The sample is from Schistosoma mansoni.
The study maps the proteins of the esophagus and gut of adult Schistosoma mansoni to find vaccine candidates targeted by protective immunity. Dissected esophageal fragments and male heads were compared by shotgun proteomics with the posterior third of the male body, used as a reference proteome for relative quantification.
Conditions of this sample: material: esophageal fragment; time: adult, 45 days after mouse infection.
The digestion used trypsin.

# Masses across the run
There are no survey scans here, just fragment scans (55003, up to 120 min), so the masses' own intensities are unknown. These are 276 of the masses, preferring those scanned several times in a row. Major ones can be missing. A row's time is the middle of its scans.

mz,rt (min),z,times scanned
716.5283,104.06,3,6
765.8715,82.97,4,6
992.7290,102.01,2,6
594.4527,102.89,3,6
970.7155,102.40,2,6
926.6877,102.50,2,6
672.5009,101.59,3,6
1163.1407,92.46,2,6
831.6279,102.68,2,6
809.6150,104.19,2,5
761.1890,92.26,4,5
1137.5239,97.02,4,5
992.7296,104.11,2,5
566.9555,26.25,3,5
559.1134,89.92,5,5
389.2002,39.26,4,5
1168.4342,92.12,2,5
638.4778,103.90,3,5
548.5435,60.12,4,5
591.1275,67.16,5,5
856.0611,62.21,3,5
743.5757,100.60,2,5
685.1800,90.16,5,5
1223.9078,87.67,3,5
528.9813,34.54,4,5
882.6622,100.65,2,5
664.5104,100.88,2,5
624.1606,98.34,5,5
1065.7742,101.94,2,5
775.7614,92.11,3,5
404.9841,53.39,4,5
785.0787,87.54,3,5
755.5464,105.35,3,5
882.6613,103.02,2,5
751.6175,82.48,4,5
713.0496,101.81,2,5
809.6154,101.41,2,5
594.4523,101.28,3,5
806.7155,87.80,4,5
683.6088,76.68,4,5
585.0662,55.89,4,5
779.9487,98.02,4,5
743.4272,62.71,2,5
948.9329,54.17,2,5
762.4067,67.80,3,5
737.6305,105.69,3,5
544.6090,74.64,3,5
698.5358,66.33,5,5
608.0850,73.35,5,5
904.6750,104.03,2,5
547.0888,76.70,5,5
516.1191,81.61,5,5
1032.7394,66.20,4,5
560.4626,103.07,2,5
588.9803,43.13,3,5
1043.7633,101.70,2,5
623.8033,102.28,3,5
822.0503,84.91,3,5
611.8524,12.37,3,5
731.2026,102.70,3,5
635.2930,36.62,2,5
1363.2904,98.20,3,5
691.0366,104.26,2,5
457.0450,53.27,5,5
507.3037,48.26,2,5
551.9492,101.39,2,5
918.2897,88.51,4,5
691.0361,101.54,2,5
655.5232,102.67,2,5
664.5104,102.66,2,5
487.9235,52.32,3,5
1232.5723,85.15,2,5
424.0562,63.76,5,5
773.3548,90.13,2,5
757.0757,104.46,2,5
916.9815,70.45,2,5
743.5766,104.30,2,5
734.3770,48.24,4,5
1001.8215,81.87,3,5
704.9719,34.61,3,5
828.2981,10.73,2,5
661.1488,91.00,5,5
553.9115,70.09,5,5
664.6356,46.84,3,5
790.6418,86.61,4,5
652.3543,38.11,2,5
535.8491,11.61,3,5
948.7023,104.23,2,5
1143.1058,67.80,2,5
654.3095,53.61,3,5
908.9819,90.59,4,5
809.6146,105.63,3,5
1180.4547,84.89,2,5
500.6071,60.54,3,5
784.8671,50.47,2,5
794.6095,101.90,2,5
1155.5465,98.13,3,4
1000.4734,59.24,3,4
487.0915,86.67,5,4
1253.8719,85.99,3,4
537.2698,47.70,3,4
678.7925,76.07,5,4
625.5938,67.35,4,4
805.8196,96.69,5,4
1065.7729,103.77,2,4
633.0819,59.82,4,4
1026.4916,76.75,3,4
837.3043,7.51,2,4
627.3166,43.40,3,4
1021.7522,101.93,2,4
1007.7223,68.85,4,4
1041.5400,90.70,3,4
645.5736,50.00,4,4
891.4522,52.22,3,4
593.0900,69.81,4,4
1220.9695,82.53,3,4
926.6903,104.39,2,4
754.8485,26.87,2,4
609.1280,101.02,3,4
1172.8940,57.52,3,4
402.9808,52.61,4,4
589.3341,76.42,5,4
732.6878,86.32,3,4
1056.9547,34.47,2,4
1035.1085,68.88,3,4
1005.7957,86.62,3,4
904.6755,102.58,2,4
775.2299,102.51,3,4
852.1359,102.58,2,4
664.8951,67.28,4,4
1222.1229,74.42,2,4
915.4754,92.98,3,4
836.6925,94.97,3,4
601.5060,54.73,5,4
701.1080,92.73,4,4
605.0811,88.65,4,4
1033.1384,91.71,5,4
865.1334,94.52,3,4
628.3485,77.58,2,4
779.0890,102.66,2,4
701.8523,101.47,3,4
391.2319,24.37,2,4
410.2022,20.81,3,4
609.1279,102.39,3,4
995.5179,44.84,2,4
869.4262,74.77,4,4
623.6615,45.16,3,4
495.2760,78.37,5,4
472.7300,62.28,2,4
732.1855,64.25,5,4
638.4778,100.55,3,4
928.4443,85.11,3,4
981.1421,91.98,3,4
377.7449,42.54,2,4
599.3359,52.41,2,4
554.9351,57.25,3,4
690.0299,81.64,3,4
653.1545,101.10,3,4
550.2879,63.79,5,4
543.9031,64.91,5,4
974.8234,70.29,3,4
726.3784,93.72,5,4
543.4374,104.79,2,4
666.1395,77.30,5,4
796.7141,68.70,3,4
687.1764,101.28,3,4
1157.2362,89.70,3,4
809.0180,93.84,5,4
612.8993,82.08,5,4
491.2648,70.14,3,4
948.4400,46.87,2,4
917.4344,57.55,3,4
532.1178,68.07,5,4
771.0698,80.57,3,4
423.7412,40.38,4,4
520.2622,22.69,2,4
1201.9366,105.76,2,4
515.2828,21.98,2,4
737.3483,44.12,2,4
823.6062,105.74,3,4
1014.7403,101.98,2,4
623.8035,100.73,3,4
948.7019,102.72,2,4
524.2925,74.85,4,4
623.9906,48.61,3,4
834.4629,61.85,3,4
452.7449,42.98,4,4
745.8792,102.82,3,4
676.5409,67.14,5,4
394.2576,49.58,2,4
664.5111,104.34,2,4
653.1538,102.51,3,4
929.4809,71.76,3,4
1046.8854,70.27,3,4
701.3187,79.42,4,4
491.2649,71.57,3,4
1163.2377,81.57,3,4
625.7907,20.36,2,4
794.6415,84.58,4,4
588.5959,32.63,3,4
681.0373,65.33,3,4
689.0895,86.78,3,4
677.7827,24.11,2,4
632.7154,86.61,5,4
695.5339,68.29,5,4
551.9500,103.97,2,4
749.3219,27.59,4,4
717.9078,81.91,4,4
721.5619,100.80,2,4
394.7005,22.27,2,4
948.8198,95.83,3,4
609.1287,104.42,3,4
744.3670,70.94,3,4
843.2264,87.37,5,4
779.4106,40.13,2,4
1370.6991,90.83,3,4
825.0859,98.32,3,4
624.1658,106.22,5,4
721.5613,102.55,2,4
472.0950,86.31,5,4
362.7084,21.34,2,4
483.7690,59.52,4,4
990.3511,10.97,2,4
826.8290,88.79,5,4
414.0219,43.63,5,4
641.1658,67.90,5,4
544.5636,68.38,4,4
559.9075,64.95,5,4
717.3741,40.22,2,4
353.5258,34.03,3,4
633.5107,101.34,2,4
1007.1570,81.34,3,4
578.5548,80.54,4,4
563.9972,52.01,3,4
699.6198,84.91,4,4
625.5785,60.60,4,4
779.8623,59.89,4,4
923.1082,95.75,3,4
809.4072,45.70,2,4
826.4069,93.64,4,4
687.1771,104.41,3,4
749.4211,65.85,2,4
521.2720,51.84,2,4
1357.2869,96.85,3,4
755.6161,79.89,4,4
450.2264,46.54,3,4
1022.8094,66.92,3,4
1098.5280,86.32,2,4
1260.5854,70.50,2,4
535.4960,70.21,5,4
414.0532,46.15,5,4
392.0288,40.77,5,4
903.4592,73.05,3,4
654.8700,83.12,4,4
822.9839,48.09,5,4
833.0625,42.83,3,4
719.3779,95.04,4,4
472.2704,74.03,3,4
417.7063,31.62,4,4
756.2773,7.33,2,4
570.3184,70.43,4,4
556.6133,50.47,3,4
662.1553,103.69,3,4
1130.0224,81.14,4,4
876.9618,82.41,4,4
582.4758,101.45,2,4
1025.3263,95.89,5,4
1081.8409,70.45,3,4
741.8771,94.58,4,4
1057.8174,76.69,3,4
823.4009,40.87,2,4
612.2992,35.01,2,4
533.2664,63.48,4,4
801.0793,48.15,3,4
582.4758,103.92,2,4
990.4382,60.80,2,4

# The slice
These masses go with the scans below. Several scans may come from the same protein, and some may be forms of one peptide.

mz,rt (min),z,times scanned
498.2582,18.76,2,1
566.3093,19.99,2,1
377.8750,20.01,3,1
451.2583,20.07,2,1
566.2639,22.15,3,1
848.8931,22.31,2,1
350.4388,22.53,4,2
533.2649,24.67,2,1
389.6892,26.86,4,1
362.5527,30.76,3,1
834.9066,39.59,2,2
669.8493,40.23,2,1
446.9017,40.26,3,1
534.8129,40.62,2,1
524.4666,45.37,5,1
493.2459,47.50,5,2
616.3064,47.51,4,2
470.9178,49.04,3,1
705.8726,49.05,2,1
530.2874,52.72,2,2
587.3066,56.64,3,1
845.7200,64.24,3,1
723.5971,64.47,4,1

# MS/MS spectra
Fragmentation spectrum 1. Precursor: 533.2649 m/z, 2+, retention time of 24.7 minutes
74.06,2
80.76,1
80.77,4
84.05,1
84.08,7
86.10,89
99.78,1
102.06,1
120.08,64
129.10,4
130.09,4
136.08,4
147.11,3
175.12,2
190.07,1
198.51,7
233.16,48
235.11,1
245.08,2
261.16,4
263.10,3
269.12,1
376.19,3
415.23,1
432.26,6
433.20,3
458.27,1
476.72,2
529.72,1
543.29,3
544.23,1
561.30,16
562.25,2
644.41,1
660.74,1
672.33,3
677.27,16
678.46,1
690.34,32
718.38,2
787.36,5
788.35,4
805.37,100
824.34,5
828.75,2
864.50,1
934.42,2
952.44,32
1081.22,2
Top hit: LFDEEREK
P(correct): 99%
Protein: LTD domain-containing protein (A0A5K4FFR4)
Marked peaks:
imm. E-H2O: 84.05
imm. K-NH3: 84.08
imm. L/I: 86.10
imm. E: 102.06
imm. F: 120.08
y1-H2O: 129.10
y1-NH3: 130.09
y1: 147.11
a2: 233.16
int FD-CO: 235.11
int DE: 245.08
b2: 261.16
int FD: 263.10
b3: 376.19
y3-NH3: 415.23
y3: 432.26
y7 2+: 476.72
y4-H2O: 543.29
int EERE: 544.23
y4: 561.30
y5-H2O: 672.33
y5: 690.34
y6-H2O: 787.36
y6-NH3: 788.35
y6: 805.37
y7-H2O: 934.42
y7: 952.44

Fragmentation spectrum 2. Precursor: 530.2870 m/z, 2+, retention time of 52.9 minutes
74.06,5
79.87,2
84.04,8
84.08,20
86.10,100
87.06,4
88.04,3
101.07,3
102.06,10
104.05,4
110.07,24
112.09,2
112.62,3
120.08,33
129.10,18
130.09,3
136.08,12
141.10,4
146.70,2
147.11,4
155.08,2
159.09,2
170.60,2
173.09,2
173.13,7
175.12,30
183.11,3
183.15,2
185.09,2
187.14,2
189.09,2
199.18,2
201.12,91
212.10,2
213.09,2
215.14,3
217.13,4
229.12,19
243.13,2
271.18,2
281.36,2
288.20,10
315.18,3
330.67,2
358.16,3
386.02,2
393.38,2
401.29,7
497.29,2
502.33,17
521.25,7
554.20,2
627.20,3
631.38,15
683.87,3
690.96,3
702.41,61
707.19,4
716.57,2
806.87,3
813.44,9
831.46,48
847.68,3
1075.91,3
Top hit: DLEAETLLR
P(correct): 99%
Protein: LTD domain-containing protein (A0A5K4FFR4)
Marked peaks:
imm. T: 74.06
imm. E-H2O: 84.04
imm. L/I: 86.10
a1: 88.04
imm. E: 102.06
imm. R-NH3: 112.09
y1: 175.12
int TL-CO: 187.14
a2: 201.12
int TL: 215.14
b2: 229.12
int LE: 243.13
y2-NH3: 271.18
y2: 288.20
b3: 358.16
y3: 401.29
y4: 502.33
y5: 631.38
y6: 702.41
y7-H2O: 813.44
y7: 831.46

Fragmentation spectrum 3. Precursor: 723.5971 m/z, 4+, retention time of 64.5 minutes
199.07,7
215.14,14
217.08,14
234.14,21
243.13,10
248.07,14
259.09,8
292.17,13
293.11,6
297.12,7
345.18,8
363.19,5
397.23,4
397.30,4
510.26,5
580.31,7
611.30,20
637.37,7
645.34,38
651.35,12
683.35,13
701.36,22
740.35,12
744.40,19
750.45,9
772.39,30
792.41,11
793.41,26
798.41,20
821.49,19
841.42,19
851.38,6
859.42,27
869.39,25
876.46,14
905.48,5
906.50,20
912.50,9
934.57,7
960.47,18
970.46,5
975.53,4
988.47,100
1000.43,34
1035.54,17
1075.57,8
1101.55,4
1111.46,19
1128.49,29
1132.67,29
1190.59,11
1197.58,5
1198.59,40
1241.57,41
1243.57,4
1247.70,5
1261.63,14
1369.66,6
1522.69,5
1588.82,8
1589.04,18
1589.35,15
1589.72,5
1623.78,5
Top hit: SIRDQTASELEEYKIQMEETFESK
P(correct): 99%
Protein: LTD domain-containing protein (A0A5K4FFR4)
Marked peaks:
int SE-H2O: 199.07
int EL-CO: 215.14
int SE: 217.08
y2: 234.14
int EL: 243.13
int EE: 259.09
int YK: 292.17
int EY: 293.11
y3-H2O: 345.18
y3: 363.19
y4: 510.26
y5: 611.30
b6-H2O: 683.35
b6: 701.36
y6: 740.35
a7: 744.40
b7: 772.39
b8-H2O: 841.42
y7-H2O: 851.38
b8: 859.42
y7: 869.39
a9: 960.47
b9-H2O: 970.46
b9: 988.47
y8: 1000.43
b10: 1101.55
y9-NH3: 1111.46
y9: 1128.49
y10: 1241.57
y11: 1369.66
b13: 1522.69

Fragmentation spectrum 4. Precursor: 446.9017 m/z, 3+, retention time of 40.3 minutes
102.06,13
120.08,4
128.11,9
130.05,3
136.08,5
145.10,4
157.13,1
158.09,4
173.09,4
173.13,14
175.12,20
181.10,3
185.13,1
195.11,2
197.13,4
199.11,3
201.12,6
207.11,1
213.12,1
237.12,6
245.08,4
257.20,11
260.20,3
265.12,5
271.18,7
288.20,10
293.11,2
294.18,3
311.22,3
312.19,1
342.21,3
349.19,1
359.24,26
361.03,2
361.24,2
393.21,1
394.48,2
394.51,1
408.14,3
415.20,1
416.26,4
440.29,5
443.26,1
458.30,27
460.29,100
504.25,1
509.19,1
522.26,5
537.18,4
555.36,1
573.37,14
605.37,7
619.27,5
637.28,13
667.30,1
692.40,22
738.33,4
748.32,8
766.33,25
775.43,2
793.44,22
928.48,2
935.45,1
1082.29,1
Top hit: KTYEDEITALR
P(correct): 99%
Protein: LTD domain-containing protein (A0A5K4FFR4)
Marked peaks:
imm. E: 102.06
imm. Y: 136.08
int TA-CO: 145.10
int AL-CO: 157.13
y1-NH3: 158.09
int TA: 173.09
y1: 175.12
int AL: 185.13
b2-NH3: 213.12
int TY-CO: 237.12
int ED: 245.08
int TY: 265.12
y2-NH3: 271.18
y2: 288.20
int YE: 293.11
y3-NH3: 342.21
y3: 359.24
b3: 393.21
int YED: 408.14
y4-NH3: 443.26
y4: 460.29
b4-H2O: 504.25
int TYED: 509.19
b4: 522.26
int YEDE: 537.18
y5-H2O: 555.36
y5: 573.37
b5-H2O: 619.27
b5: 637.28
a6: 738.33
b6-H2O: 748.32
b6: 766.33
y8-H2O: 928.48
Likely also present: VTSFPTLK/2 at m/z 446.76, with b2 201.12, y2 260.20, y3 361.24, y4 458.30, y5 605.37, y6 692.40, y7 793.44

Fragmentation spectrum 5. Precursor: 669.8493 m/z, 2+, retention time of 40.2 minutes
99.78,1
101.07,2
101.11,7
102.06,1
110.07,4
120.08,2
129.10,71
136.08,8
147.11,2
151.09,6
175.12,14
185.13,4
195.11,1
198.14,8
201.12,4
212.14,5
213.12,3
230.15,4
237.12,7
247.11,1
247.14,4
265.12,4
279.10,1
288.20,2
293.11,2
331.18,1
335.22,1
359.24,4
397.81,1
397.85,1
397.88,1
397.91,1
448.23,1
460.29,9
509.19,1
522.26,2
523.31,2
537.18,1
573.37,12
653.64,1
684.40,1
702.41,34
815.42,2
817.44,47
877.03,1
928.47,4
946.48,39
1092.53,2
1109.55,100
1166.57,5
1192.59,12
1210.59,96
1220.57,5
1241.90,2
Same neutral mass as scan 4, in a different charge state and at about the same time. The peaks in common include scan 4's b4, y1, y2, y3, y4 and y5.
Top hit: KTYEDEITALR
P(correct): 99%
Protein: LTD domain-containing protein (A0A5K4FFR4)
Marked peaks:
a1: 101.11
imm. E: 102.06
imm. Y: 136.08
y1: 175.12
int AL: 185.13
b2-H2O: 212.14
b2-NH3: 213.12
b2: 230.15
int TY-CO: 237.12
int TY-H2O: 247.11
int TY: 265.12
y2: 288.20
int YE: 293.11
y3: 359.24
y4: 460.29
int TYED: 509.19
b4: 522.26
int YEDE: 537.18
y5: 573.37
y6-H2O: 684.40
y6: 702.41
y7: 817.44
y8-H2O: 928.47
y8: 946.48
y9-NH3: 1092.53
y9: 1109.55
y10-H2O: 1192.59
y10: 1210.59

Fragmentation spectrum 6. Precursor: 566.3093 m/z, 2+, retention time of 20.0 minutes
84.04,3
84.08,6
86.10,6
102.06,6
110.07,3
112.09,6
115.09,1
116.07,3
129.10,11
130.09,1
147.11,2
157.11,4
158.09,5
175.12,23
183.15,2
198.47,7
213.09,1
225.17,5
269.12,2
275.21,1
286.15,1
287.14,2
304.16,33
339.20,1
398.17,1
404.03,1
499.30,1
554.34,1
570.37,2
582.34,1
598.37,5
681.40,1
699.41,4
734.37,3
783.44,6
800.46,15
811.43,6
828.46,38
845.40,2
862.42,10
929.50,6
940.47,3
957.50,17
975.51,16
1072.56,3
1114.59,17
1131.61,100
Top hit: RIQTVTEER
P(correct): 99%
Protein: LTD domain-containing protein (A0A5K4FFR4)
Marked peaks:
imm. E-H2O: 84.04
imm. L/I: 86.10
imm. E: 102.06
imm. R-NH3: 112.09
y1-H2O: 157.11
y1-NH3: 158.09
y1: 175.12
y2-H2O: 286.15
y2-NH3: 287.14
y2: 304.16
b4: 499.30
a5: 570.37
b5: 598.37
b6-H2O: 681.40
b6: 699.41
y6: 734.37
a7: 800.46
b7-NH3: 811.43
b7: 828.46
y7-NH3: 845.40
y7: 862.42
a8: 929.50
b8-NH3: 940.47
b8: 957.50
y8: 975.51
precursor: 1131.61

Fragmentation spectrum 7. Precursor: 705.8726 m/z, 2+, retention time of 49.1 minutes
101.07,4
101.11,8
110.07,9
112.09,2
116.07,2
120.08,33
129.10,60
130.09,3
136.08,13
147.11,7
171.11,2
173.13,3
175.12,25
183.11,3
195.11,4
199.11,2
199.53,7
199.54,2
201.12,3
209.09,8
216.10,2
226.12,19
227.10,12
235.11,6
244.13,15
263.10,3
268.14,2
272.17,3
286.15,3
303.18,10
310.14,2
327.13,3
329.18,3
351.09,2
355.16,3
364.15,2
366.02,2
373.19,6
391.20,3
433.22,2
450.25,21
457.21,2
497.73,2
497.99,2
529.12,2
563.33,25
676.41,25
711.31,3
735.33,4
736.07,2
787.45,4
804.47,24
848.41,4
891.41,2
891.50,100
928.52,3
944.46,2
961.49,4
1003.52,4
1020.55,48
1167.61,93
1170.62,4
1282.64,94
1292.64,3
Top hit: KDFESQLLFQR
P(correct): 99%
Protein: LTD domain-containing protein (A0A5K4FFR4)
Marked peaks:
imm. Q: 101.07
a1: 101.11
imm. R-NH3: 112.09
imm. F: 120.08
y1: 175.12
int SQ: 216.10
b2-H2O: 226.12
b2-NH3: 227.10
int DF-CO: 235.11
b2: 244.13
int DF: 263.10
y2-NH3: 286.15
y2: 303.18
int SQL: 329.18
int FES: 364.15
b3-H2O: 373.19
b3: 391.20
y3-NH3: 433.22
y3: 450.25
y4: 563.33
y5: 676.41
b6: 735.33
y6-NH3: 787.45
y6: 804.47
b7: 848.41
y7: 891.50
b8: 961.49
y8-NH3: 1003.52
y8: 1020.55
y9: 1167.61
y10: 1282.64

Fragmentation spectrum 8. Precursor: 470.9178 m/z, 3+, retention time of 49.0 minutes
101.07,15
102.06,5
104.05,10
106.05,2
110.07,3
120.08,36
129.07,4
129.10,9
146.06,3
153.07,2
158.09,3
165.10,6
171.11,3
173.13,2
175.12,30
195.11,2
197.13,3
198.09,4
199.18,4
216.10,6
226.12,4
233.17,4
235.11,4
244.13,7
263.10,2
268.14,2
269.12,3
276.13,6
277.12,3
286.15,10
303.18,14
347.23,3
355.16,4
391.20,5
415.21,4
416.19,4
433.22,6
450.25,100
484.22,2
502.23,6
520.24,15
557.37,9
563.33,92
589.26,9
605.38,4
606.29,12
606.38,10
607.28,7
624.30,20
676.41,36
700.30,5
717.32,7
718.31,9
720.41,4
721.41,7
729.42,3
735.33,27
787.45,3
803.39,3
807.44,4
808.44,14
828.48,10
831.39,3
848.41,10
Same neutral mass as scan 7, at another charge and at about the same time. Recurring here: scan 7's b3, b6, b7, y1, y2, y3, y4 and y5.
Top hit: KDFESQLLFQR
P(correct): 99%
Protein: LTD domain-containing protein (A0A5K4FFR4)
Marked peaks:
imm. Q: 101.07
imm. E: 102.06
imm. F: 120.08
y1-NH3: 158.09
y1: 175.12
int SQ-H2O: 198.09
int SQ: 216.10
b2-H2O: 226.12
int DF-CO: 235.11
b2: 244.13
int DF: 263.10
int FQ: 276.13
int FE: 277.12
y2-NH3: 286.15
y2: 303.18
b3: 391.20
b7-NH3 2+: 416.19
y3-NH3: 433.22
y3: 450.25
b4-H2O: 502.23
b4: 520.24
y4: 563.33
b5-H2O: 589.26
b5: 607.28
y5: 676.41
b6-H2O: 717.32
b6-NH3: 718.31
b6: 735.33
y6-NH3: 787.45
b7-NH3: 831.39
b7: 848.41

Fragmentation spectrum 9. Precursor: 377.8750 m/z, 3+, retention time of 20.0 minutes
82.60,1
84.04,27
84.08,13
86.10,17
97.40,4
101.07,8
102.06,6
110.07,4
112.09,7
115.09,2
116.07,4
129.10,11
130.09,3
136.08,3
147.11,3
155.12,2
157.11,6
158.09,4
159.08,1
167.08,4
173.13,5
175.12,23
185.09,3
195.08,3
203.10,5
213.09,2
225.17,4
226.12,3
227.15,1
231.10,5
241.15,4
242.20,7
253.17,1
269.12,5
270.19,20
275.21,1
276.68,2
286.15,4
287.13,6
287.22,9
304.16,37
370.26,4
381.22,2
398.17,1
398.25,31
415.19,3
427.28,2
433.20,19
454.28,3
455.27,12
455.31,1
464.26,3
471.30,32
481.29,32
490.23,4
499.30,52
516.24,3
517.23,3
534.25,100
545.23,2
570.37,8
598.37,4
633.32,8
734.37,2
Same neutral mass as scan 6, in a different charge state and at about the same time. Recurring here: scan 6's b4, b5, y1, y2 and y6.
Top hit: RIQTVTEER
P(correct): 99%
Protein: LTD domain-containing protein (A0A5K4FFR4)
Marked peaks:
imm. E-H2O: 84.04
imm. L/I: 86.10
imm. Q: 101.07
imm. E: 102.06
imm. R-NH3: 112.09
y1-H2O: 157.11
y1-NH3: 158.09
y1: 175.12
int TE-CO: 203.10
int TE-H2O: 213.09
int TE: 231.10
b4-H2O 2+: 241.15
a2: 242.20
b2-NH3: 253.17
b2: 270.19
y2-H2O: 286.15
y2-NH3: 287.13
y2: 304.16
a3: 370.26
b3-NH3: 381.22
b3: 398.25
y3-H2O: 415.19
y3: 433.20
a4: 471.30
b4-H2O: 481.29
b4: 499.30
y4-H2O: 516.24
y4-NH3: 517.23
y4: 534.25
a5: 570.37
b5: 598.37
y5: 633.32
y6: 734.37

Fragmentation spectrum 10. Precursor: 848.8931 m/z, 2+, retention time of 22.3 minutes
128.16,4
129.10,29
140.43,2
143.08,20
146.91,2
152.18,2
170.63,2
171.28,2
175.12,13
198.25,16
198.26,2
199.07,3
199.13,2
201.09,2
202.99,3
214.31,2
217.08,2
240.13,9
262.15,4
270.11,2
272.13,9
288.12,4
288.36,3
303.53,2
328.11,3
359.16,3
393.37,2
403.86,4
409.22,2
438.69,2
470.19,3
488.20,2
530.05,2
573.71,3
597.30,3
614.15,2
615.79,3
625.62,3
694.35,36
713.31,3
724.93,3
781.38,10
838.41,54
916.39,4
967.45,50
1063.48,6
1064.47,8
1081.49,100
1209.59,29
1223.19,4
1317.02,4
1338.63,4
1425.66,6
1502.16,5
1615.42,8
Top hit: AAESEKNEGSPTSFSR
P(correct): 99%
Protein: LTD domain-containing protein (A0A5K4FFR4)
Marked peaks:
b2: 143.08
y1: 175.12
int ES-H2O: 199.07
int AE: 201.09
int ES: 217.08
y2: 262.15
int AES-H2O: 270.11
b3: 272.13
int AES: 288.12
b4: 359.16
y3: 409.22
b5-H2O: 470.19
b5: 488.20
y5: 597.30
y6: 694.35
b7-NH3: 713.31
y7: 781.38
y8: 838.41
y9: 967.45
y10-H2O: 1063.48
y10-NH3: 1064.47
y10: 1081.49
y11: 1209.59
y12: 1338.63
y13: 1425.66

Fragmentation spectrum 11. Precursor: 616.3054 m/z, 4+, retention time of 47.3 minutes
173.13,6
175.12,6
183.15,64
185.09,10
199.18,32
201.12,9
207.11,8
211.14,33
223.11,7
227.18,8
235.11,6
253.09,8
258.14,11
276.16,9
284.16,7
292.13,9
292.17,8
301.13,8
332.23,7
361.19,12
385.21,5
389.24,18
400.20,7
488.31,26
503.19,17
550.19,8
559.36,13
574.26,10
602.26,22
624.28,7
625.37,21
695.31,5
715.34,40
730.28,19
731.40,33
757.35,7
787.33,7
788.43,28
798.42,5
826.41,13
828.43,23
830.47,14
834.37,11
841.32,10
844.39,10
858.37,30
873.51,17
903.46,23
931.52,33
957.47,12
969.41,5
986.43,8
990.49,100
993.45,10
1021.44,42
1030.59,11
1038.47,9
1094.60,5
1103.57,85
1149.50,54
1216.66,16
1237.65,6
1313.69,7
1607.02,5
Top hit: YKQDHDAYQPLLSDYHVLEK
P(correct): 99%
Protein: LTD domain-containing protein (A0A5K4FFR4)
Marked peaks:
int LS-CO: 173.13
int PL-CO: 183.15
int LL-CO: 199.18
int LS: 201.12
int AY-CO: 207.11
int PL: 211.14
int LL: 227.18
int AY: 235.11
int DH: 253.09
y2-H2O: 258.14
y2: 276.16
int YQ: 292.13
b2: 292.17
int YH: 301.13
y3: 389.24
int YHV: 400.20
y4: 488.31
int SDYH: 503.19
y5: 625.37
b6: 787.33
y6: 788.43
b7: 858.37
y7: 903.46
y8: 990.49
a8: 993.45
b8: 1021.44
y9: 1103.57
b9: 1149.50
y10: 1216.66

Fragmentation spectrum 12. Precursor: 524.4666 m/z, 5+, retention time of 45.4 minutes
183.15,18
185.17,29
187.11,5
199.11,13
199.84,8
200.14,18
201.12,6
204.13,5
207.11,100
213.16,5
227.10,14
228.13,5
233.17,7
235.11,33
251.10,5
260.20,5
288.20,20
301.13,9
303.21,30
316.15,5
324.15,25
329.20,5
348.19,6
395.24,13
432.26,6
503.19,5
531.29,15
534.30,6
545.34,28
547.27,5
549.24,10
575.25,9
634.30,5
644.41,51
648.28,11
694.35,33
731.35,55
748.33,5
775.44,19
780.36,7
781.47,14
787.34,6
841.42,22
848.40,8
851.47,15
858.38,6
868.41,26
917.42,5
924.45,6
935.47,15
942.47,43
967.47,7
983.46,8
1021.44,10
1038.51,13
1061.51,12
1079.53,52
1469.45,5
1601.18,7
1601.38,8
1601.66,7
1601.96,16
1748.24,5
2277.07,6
Compared with scan 11, this peptide measures about 156.10 Da heavier. Recurring here: that scan's b6, b7 and b8. Shifted by that mass: scan 11's y2 to 432.26 (y3 here), y3 to 545.34 (y4 here), y4 to 644.41 (y5 here), y5 to 781.47 (y6 here).
Top hit: YKQDHDAYQPLLSDYHVLEKR
P(correct): 90%
Protein: LTD domain-containing protein (A0A5K4FFR4)
Marked peaks:
y2: 303.21
y3: 432.26
y4: 545.34
b9 2+: 575.25
y5: 644.41
y6: 781.47
b6: 787.34
b7: 858.38
b8: 1021.44
Likely also present: SFLVSADQAHAVHPSWGER/4 at m/z 524.26, with b2 235.11, b3 348.19, y4 547.27, y5 634.30, y6 731.35, y7 868.41, y8 967.47, y9 1038.51

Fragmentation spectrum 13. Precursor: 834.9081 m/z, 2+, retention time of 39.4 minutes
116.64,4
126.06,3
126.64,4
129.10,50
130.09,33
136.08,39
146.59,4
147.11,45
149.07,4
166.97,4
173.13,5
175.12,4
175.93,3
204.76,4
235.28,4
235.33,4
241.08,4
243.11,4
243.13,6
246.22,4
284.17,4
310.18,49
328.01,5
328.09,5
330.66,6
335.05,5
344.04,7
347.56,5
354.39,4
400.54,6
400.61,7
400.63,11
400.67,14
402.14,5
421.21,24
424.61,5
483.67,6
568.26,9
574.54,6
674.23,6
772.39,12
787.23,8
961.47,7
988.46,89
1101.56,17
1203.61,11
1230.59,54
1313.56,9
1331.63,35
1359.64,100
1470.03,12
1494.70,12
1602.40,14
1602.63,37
Relative to scan 3, the neutral mass is about 1222.56 Da lighter. Recurring here: scan 3's b7, b9 and b10.
Top hit: SIRDQTASELEEYK
P(correct): 90%
Protein: LTD domain-containing protein (A0A5K4FFR4)
Marked peaks:
y1-H2O: 129.10
y1-NH3: 130.09
imm. Y: 136.08
y1: 147.11
a2: 173.13
int EL: 243.13
y2: 310.18
y3-H2O: 421.21
y4: 568.26
b7: 772.39
b9: 988.46
b10: 1101.56
b11: 1230.59
b12: 1359.64

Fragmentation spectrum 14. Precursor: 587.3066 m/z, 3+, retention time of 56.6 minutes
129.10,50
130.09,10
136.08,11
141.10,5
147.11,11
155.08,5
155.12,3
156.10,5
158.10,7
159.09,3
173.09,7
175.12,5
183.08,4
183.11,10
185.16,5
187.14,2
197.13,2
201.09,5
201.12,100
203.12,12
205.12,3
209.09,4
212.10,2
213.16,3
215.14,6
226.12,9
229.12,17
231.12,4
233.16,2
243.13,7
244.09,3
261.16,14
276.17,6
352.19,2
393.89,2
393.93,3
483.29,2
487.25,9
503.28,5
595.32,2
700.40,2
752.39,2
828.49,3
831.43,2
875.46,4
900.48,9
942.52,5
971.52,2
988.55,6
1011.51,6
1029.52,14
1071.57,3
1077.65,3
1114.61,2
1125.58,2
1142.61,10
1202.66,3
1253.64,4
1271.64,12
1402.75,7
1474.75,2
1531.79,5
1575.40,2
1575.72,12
Against scan 2, this peptide measures about 700.34 Da heavier. Recurring here: that scan's b2. Shifted by that mass: scan 2's y1 to 875.46 (y7 here), y2 to 988.55 (y8 here), y4 to 1202.66 (y10 here), y6 to 1402.75 (y12 here), y7 to 1531.79 (y13 here).
Top hit: DLEAETLLRTDLENK
P(correct): 99%
Protein: LTD domain-containing protein (A0A5K4FFR4)
Marked peaks:
y1-H2O: 129.10
y1-NH3: 130.09
y1: 147.11
int EA-CO: 173.09
int EA-H2O: 183.08
int TL-CO: 187.14
int TL-H2O: 197.13
int EA: 201.09
a2: 201.12
int TL: 215.14
b2: 229.12
int LE: 243.13
int EN: 244.09
y2: 261.16
y4: 503.28
y7: 875.46
y8-NH3: 971.52
y8: 988.55
a10: 1114.61
b10-NH3: 1125.58
b10: 1142.61
y10: 1202.66
y12: 1402.75
y13: 1531.79

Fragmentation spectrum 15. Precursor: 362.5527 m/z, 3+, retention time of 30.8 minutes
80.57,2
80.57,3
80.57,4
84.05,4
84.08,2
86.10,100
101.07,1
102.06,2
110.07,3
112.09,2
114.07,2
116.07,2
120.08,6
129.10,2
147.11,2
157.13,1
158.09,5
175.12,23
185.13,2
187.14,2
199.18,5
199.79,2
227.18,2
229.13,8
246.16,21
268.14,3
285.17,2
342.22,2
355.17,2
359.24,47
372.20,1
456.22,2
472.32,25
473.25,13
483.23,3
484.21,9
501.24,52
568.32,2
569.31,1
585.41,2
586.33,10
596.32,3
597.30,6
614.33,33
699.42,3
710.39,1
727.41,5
Top hit: QRSELLIAR
P(correct): 99%
Protein: LTD domain-containing protein (A0A5K4FFR4)
Marked peaks:
imm. E-H2O: 84.05
imm. L/I: 86.10
a1: 101.07
imm. E: 102.06
imm. R-NH3: 112.09
int IA-CO: 157.13
y1-NH3: 158.09
y1: 175.12
int IA: 185.13
int LL-CO: 199.18
int LL: 227.18
y2-NH3: 229.13
y2: 246.16
b2-NH3: 268.14
b2: 285.17
y3-NH3: 342.22
b3-NH3: 355.17
y3: 359.24
b3: 372.20
y4: 472.32
a4: 473.25
b4-H2O: 483.23
b4-NH3: 484.21
b4: 501.24
y5: 585.41
a5: 586.33
b5-H2O: 596.32
b5-NH3: 597.30
b5: 614.33
a6: 699.42
b6-NH3: 710.39
b6: 727.41

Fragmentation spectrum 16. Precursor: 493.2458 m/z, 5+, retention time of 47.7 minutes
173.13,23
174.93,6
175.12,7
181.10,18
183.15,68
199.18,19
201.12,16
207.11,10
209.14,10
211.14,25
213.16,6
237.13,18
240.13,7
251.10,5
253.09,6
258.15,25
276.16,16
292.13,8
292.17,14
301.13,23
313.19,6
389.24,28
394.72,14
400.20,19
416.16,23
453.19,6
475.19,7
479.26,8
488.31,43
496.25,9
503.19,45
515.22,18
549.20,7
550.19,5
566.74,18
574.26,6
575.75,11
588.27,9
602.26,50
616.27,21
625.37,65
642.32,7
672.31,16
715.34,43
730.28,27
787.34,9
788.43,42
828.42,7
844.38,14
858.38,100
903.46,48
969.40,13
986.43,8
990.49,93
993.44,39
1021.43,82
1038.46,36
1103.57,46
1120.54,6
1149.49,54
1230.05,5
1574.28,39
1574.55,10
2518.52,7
The same neutral mass as scan 11, in a different charge state and at about the same time. Shared peaks include scan 11's y2, y3, y4, y5, y6, y7, y8 and y9.
Top hit: YKQDHDAYQPLLSDYHVLEK
P(correct): 99%
Protein: LTD domain-containing protein (A0A5K4FFR4)
Marked peaks:
int LS-CO: 173.13
int PL-CO: 183.15
int LS: 201.12
int HV-CO: 209.14
int PL: 211.14
int VL: 213.16
int HV: 237.13
int DH: 253.09
y2-H2O: 258.15
y2: 276.16
int YQ: 292.13
b2: 292.17
int YH: 301.13
y5 2+: 313.19
y3: 389.24
y6 2+: 394.72
int YHV: 400.20
int DYH: 416.16
int HVLE: 479.26
y4: 488.31
int SDYH: 503.19
int DYHV: 515.22
b9-NH3 2+: 566.74
y5: 625.37
b5: 672.31
b6: 787.34
y6: 788.43
b7: 858.38
y7: 903.46
y8: 990.49
a8: 993.44
b8: 1021.43
y9: 1103.57
b9: 1149.49

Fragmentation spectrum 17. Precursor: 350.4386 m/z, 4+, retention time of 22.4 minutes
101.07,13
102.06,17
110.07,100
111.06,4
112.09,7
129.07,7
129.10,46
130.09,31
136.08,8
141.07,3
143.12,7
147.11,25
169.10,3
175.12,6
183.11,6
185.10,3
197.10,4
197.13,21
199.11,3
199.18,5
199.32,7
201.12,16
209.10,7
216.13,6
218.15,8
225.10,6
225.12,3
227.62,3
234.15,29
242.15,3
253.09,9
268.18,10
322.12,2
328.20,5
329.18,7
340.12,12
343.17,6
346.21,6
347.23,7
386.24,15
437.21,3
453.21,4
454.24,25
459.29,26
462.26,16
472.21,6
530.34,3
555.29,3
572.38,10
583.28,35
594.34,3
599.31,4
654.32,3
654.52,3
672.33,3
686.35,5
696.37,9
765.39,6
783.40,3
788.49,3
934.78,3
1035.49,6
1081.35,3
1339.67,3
Top hit: KRADELSHDLSK
P(correct): 99%
Protein: LTD domain-containing protein (A0A5K4FFR4)
Marked peaks:
imm. E: 102.06
imm. H: 110.07
imm. R-NH3: 112.09
y1-H2O: 129.10
y1-NH3: 130.09
y1: 147.11
int LS-H2O: 183.11
int SH-CO: 197.10
int LS: 201.12
y2-H2O: 216.13
int SH: 225.10
b4-NH3 2+: 227.62
y2: 234.15
int HD: 253.09
b2-NH3: 268.18
int SHD-H2O: 322.12
int SHD: 340.12
int RAD: 343.17
y3: 347.23
int LSHD: 453.21
b4-NH3: 454.24
y4: 462.26
int RADE: 472.21
b5-NH3: 583.28
y5: 599.31
y6: 686.35
b6-NH3: 696.37
b7-NH3: 783.40
b9-NH3: 1035.49

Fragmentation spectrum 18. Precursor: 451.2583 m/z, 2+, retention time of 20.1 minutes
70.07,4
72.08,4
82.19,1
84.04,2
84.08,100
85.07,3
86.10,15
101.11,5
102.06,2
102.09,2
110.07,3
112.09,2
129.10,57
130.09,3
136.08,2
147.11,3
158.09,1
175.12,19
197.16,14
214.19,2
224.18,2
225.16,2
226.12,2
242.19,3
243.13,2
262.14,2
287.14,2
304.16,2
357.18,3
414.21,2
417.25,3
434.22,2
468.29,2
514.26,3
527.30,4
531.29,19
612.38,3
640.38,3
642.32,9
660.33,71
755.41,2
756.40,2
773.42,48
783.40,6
Top hit: KIENLER
P(correct): 98%
Protein: LTD domain-containing protein (A0A5K4FFR4)
Marked peaks:
imm. E-H2O: 84.04
imm. K-NH3: 84.08
imm. L/I: 86.10
a1: 101.11
imm. E: 102.06
imm. R-NH3: 112.09
y1-NH3: 158.09
y1: 175.12
a2: 214.19
b2-H2O: 224.18
b2-NH3: 225.16
b2: 242.19
int IE: 243.13
y2-NH3: 287.14
y2: 304.16
int IEN: 357.18
y3: 417.25
y4-NH3: 514.26
y4: 531.29
y5-H2O: 642.32
y5: 660.33
y6-H2O: 755.41
y6: 773.42

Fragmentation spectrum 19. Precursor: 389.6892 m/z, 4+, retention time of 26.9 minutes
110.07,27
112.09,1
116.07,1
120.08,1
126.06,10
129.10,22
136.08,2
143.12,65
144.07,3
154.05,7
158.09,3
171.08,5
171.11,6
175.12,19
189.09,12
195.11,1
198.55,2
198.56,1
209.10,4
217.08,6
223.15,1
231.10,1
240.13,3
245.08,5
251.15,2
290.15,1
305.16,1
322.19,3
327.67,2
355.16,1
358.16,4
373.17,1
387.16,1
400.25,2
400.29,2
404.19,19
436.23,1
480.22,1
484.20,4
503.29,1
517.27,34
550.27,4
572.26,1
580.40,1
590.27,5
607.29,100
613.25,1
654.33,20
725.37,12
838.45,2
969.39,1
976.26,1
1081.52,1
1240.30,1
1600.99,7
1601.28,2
Top hit: SEEKDELAHLNDR
P(correct): 99%
Protein: LTD domain-containing protein (A0A5K4FFR4)
Marked peaks:
imm. H: 110.07
imm. R-NH3: 112.09
y1-NH3: 158.09
y1: 175.12
a2: 189.09
b2: 217.08
y2: 290.15
int LAH: 322.19
y5 2+: 327.67
int EKD-H2O: 355.16
int DEL: 358.16
int EKD: 373.17
y3-NH3: 387.16
y3: 404.19
int AHLN: 436.23
int HLND: 480.22
y4: 517.27
y5: 654.33
y6: 725.37
y7: 838.45

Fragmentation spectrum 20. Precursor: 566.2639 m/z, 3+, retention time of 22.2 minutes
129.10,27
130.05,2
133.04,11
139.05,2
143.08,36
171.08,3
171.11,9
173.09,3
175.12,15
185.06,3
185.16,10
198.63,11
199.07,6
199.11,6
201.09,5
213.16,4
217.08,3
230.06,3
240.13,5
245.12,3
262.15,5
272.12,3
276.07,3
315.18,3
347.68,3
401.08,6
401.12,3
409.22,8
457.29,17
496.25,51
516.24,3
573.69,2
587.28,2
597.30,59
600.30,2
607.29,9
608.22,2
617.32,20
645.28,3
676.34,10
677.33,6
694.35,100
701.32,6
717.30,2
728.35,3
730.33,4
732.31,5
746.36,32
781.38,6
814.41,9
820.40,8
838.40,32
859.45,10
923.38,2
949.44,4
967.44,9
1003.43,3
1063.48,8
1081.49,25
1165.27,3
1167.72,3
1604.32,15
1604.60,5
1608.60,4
The same neutral mass as scan 10, at another charge and at about the same time. The peaks in common include scan 10's y2, y3, y5, y6, y7, y8, y9 and y10.
Top hit: AAESEKNEGSPTSFSR
P(correct): 99%
Protein: LTD domain-containing protein (A0A5K4FFR4)
Marked peaks:
b2: 143.08
int PT-CO: 171.11
int AE-CO: 173.09
y1: 175.12
int ES-H2O: 199.07
int PT: 199.11
int AE: 201.09
int ES: 217.08
y2-NH3: 245.12
y2: 262.15
b3: 272.12
y6 2+: 347.68
y3: 409.22
y4: 496.25
y5: 597.30
y6-H2O: 676.34
y6-NH3: 677.33
y6: 694.35
b7: 730.33
y7: 781.38
y8-H2O: 820.40
y8: 838.40
y9-H2O: 949.44
y9: 967.44
b10: 1003.43
y10-H2O: 1063.48
y10: 1081.49
Likely also present: C[Carbamidomethyl]DTEGNC[Carbamidomethyl]IEC[Carbamidomethyl]PGKR/3 at m/z 565.90, with b2 276.07, y4 457.29, y5 617.32, y6 746.36, y7 859.45

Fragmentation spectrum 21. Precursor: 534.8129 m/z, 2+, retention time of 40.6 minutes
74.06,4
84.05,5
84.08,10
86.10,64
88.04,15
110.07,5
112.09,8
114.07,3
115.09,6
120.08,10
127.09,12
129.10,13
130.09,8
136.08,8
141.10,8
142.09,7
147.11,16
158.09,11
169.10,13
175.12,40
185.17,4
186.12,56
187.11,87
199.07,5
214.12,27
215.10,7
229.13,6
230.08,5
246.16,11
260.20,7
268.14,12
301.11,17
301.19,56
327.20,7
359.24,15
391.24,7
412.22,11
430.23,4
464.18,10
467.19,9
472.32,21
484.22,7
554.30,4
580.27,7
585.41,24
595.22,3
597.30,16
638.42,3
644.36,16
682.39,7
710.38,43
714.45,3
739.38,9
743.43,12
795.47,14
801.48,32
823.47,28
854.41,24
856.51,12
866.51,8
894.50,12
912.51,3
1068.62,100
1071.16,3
Compared with scan 15, this peptide measures about 17.03 Da lighter. The peaks in common include scan 15's y1, y2, y3, y4 and y5. Moved by the same mass: scan 15's b2 to 268.14, b4 to 484.22, b5 to 597.30, b6 to 710.38.
Top hit: [Gln->pyro-Glu]-QRSELLIAR
P(correct): 99%
Protein: LTD domain-containing protein (A0A5K4FFR4)
Marked peaks:
a1: 84.05
imm. L/I: 86.10
imm. R-NH3: 112.09
y1-NH3: 158.09
y1: 175.12
y2-NH3: 229.13
y2: 246.16
b2: 268.14
y3: 359.24
b4-NH3: 467.19
y4: 472.32
b4: 484.22
b5-NH3: 580.27
y5: 585.41
b5: 597.30
a6: 682.39
b6: 710.38
y6: 714.45
a7: 795.47
y7: 801.48
b7: 823.47
a8: 866.51
b8: 894.50
precursor: 1068.62

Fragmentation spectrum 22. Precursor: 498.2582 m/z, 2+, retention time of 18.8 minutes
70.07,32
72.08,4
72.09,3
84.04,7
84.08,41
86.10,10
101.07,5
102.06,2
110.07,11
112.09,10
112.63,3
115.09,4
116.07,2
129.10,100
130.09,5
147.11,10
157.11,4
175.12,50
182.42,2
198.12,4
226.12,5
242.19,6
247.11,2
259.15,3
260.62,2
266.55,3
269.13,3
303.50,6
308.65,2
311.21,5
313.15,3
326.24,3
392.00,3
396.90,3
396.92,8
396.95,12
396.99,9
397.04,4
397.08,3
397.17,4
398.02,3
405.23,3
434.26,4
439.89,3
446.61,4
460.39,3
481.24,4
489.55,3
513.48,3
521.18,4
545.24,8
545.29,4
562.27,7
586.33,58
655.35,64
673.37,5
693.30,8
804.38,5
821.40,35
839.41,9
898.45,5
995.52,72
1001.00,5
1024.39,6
Top hit: RFEEMKR
P(correct): 90%
Protein: LTD domain-containing protein (A0A5K4FFR4)
Marked peaks:
imm. E-H2O: 84.04
imm. K-NH3: 84.08
imm. E: 102.06
imm. R-NH3: 112.09
y1-H2O: 157.11
y1: 175.12
a3: 405.23
y3: 434.26
b4-NH3: 545.24
y4-H2O: 545.29
b4: 562.27
b5: 693.30
b6-NH3: 804.38
b6: 821.40
y6: 839.41

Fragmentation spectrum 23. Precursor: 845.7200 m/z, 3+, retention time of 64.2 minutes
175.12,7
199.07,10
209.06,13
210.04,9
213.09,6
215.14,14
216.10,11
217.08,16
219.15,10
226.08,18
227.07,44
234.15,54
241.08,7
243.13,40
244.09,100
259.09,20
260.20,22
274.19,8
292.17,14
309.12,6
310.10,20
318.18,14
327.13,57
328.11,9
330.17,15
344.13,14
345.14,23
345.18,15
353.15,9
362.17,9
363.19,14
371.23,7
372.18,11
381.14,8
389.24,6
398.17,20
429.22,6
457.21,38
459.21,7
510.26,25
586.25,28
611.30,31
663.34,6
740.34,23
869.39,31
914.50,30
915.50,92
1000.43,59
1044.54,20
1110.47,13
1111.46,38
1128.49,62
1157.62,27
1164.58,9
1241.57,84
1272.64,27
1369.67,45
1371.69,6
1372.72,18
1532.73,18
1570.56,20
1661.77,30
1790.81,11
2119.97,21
Relative to scan 3, this peptide measures about 356.22 Da lighter. Recurring here: scan 3's y4, y5, y6, y7, y8, y9, y10 and y11. Moved by the same mass: that scan's b6 to 345.14 (b3 here).
Top hit: DQTASELEEYKIQMEETFESK
P(correct): 99%
Protein: LTD domain-containing protein (A0A5K4FFR4)
Marked peaks:
int SE-H2O: 199.07
int EL-CO: 215.14
a2: 216.10
int SE: 217.08
b2-H2O: 226.08
b2-NH3: 227.07
y2: 234.15
int EE-H2O: 241.08
int EL: 243.13
b2: 244.09
int EE: 259.09
int YK: 292.17
b3-H2O: 327.13
b3-NH3: 328.11
int SEL: 330.17
b3: 345.14
y3-H2O: 345.18
y3: 363.19
int ELE: 372.18
b4-H2O: 398.17
int SELE: 459.21
y4: 510.26
y5: 611.30
y6: 740.34
y7: 869.39
y8: 1000.43
y9-H2O: 1110.47
y9-NH3: 1111.46
y9: 1128.49
y10: 1241.57
y11: 1369.67
y12: 1532.73
y13: 1661.77
y14: 1790.81
y17: 2119.97

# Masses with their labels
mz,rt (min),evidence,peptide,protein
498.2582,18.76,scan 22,RFEEMKR,LTD domain-containing protein (A0A5K4FFR4)
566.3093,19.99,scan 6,RIQTVTEER,LTD domain-containing protein (A0A5K4FFR4)
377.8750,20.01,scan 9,RIQTVTEER,LTD domain-containing protein (A0A5K4FFR4)
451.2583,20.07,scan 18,KIENLER,LTD domain-containing protein (A0A5K4FFR4)
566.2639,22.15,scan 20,AAESEKNEGSPTSFSR,LTD domain-containing protein (A0A5K4FFR4)
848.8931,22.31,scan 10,AAESEKNEGSPTSFSR,LTD domain-containing protein (A0A5K4FFR4)
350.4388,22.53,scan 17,KRADELSHDLSK,LTD domain-containing protein (A0A5K4FFR4)
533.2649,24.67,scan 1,LFDEEREK,LTD domain-containing protein (A0A5K4FFR4)
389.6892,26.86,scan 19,SEEKDELAHLNDR,LTD domain-containing protein (A0A5K4FFR4)
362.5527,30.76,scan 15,QRSELLIAR,LTD domain-containing protein (A0A5K4FFR4)
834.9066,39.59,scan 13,SIRDQTASELEEYK,LTD domain-containing protein (A0A5K4FFR4)
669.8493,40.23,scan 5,KTYEDEITALR,LTD domain-containing protein (A0A5K4FFR4)
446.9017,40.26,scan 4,KTYEDEITALR,LTD domain-containing protein (A0A5K4FFR4)
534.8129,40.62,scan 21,[Gln->pyro-Glu]-QRSELLIAR,LTD domain-containing protein (A0A5K4FFR4)
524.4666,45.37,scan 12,YKQDHDAYQPLLSDYHVLEKR,LTD domain-containing protein (A0A5K4FFR4)
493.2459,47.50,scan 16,YKQDHDAYQPLLSDYHVLEK,LTD domain-containing protein (A0A5K4FFR4)
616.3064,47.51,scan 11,YKQDHDAYQPLLSDYHVLEK,LTD domain-containing protein (A0A5K4FFR4)
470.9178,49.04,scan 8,KDFESQLLFQR,LTD domain-containing protein (A0A5K4FFR4)
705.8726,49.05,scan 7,KDFESQLLFQR,LTD domain-containing protein (A0A5K4FFR4)
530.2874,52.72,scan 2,DLEAETLLR,LTD domain-containing protein (A0A5K4FFR4)
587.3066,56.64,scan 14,DLEAETLLRTDLENK,LTD domain-containing protein (A0A5K4FFR4)
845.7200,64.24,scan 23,DQTASELEEYKIQMEETFESK,LTD domain-containing protein (A0A5K4FFR4)
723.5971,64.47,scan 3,SIRDQTASELEEYKIQMEETFESK,LTD domain-containing protein (A0A5K4FFR4)

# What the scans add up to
- Scans 1, 2, 3, 4, 5, 6, 7, 8, 9, 10, 11, 12, 13, 14, 15, 16, 17, 18, 19, 20, 21, 22 and 23: 17 peptides of LTD domain-containing protein (A0A5K4FFR4). These scans cover residues 10-25, 59-71, 92-100, 109-119, 163-169, 174-215, 229-236, 266-289, 307-327 and 351-361 of its 593 residues.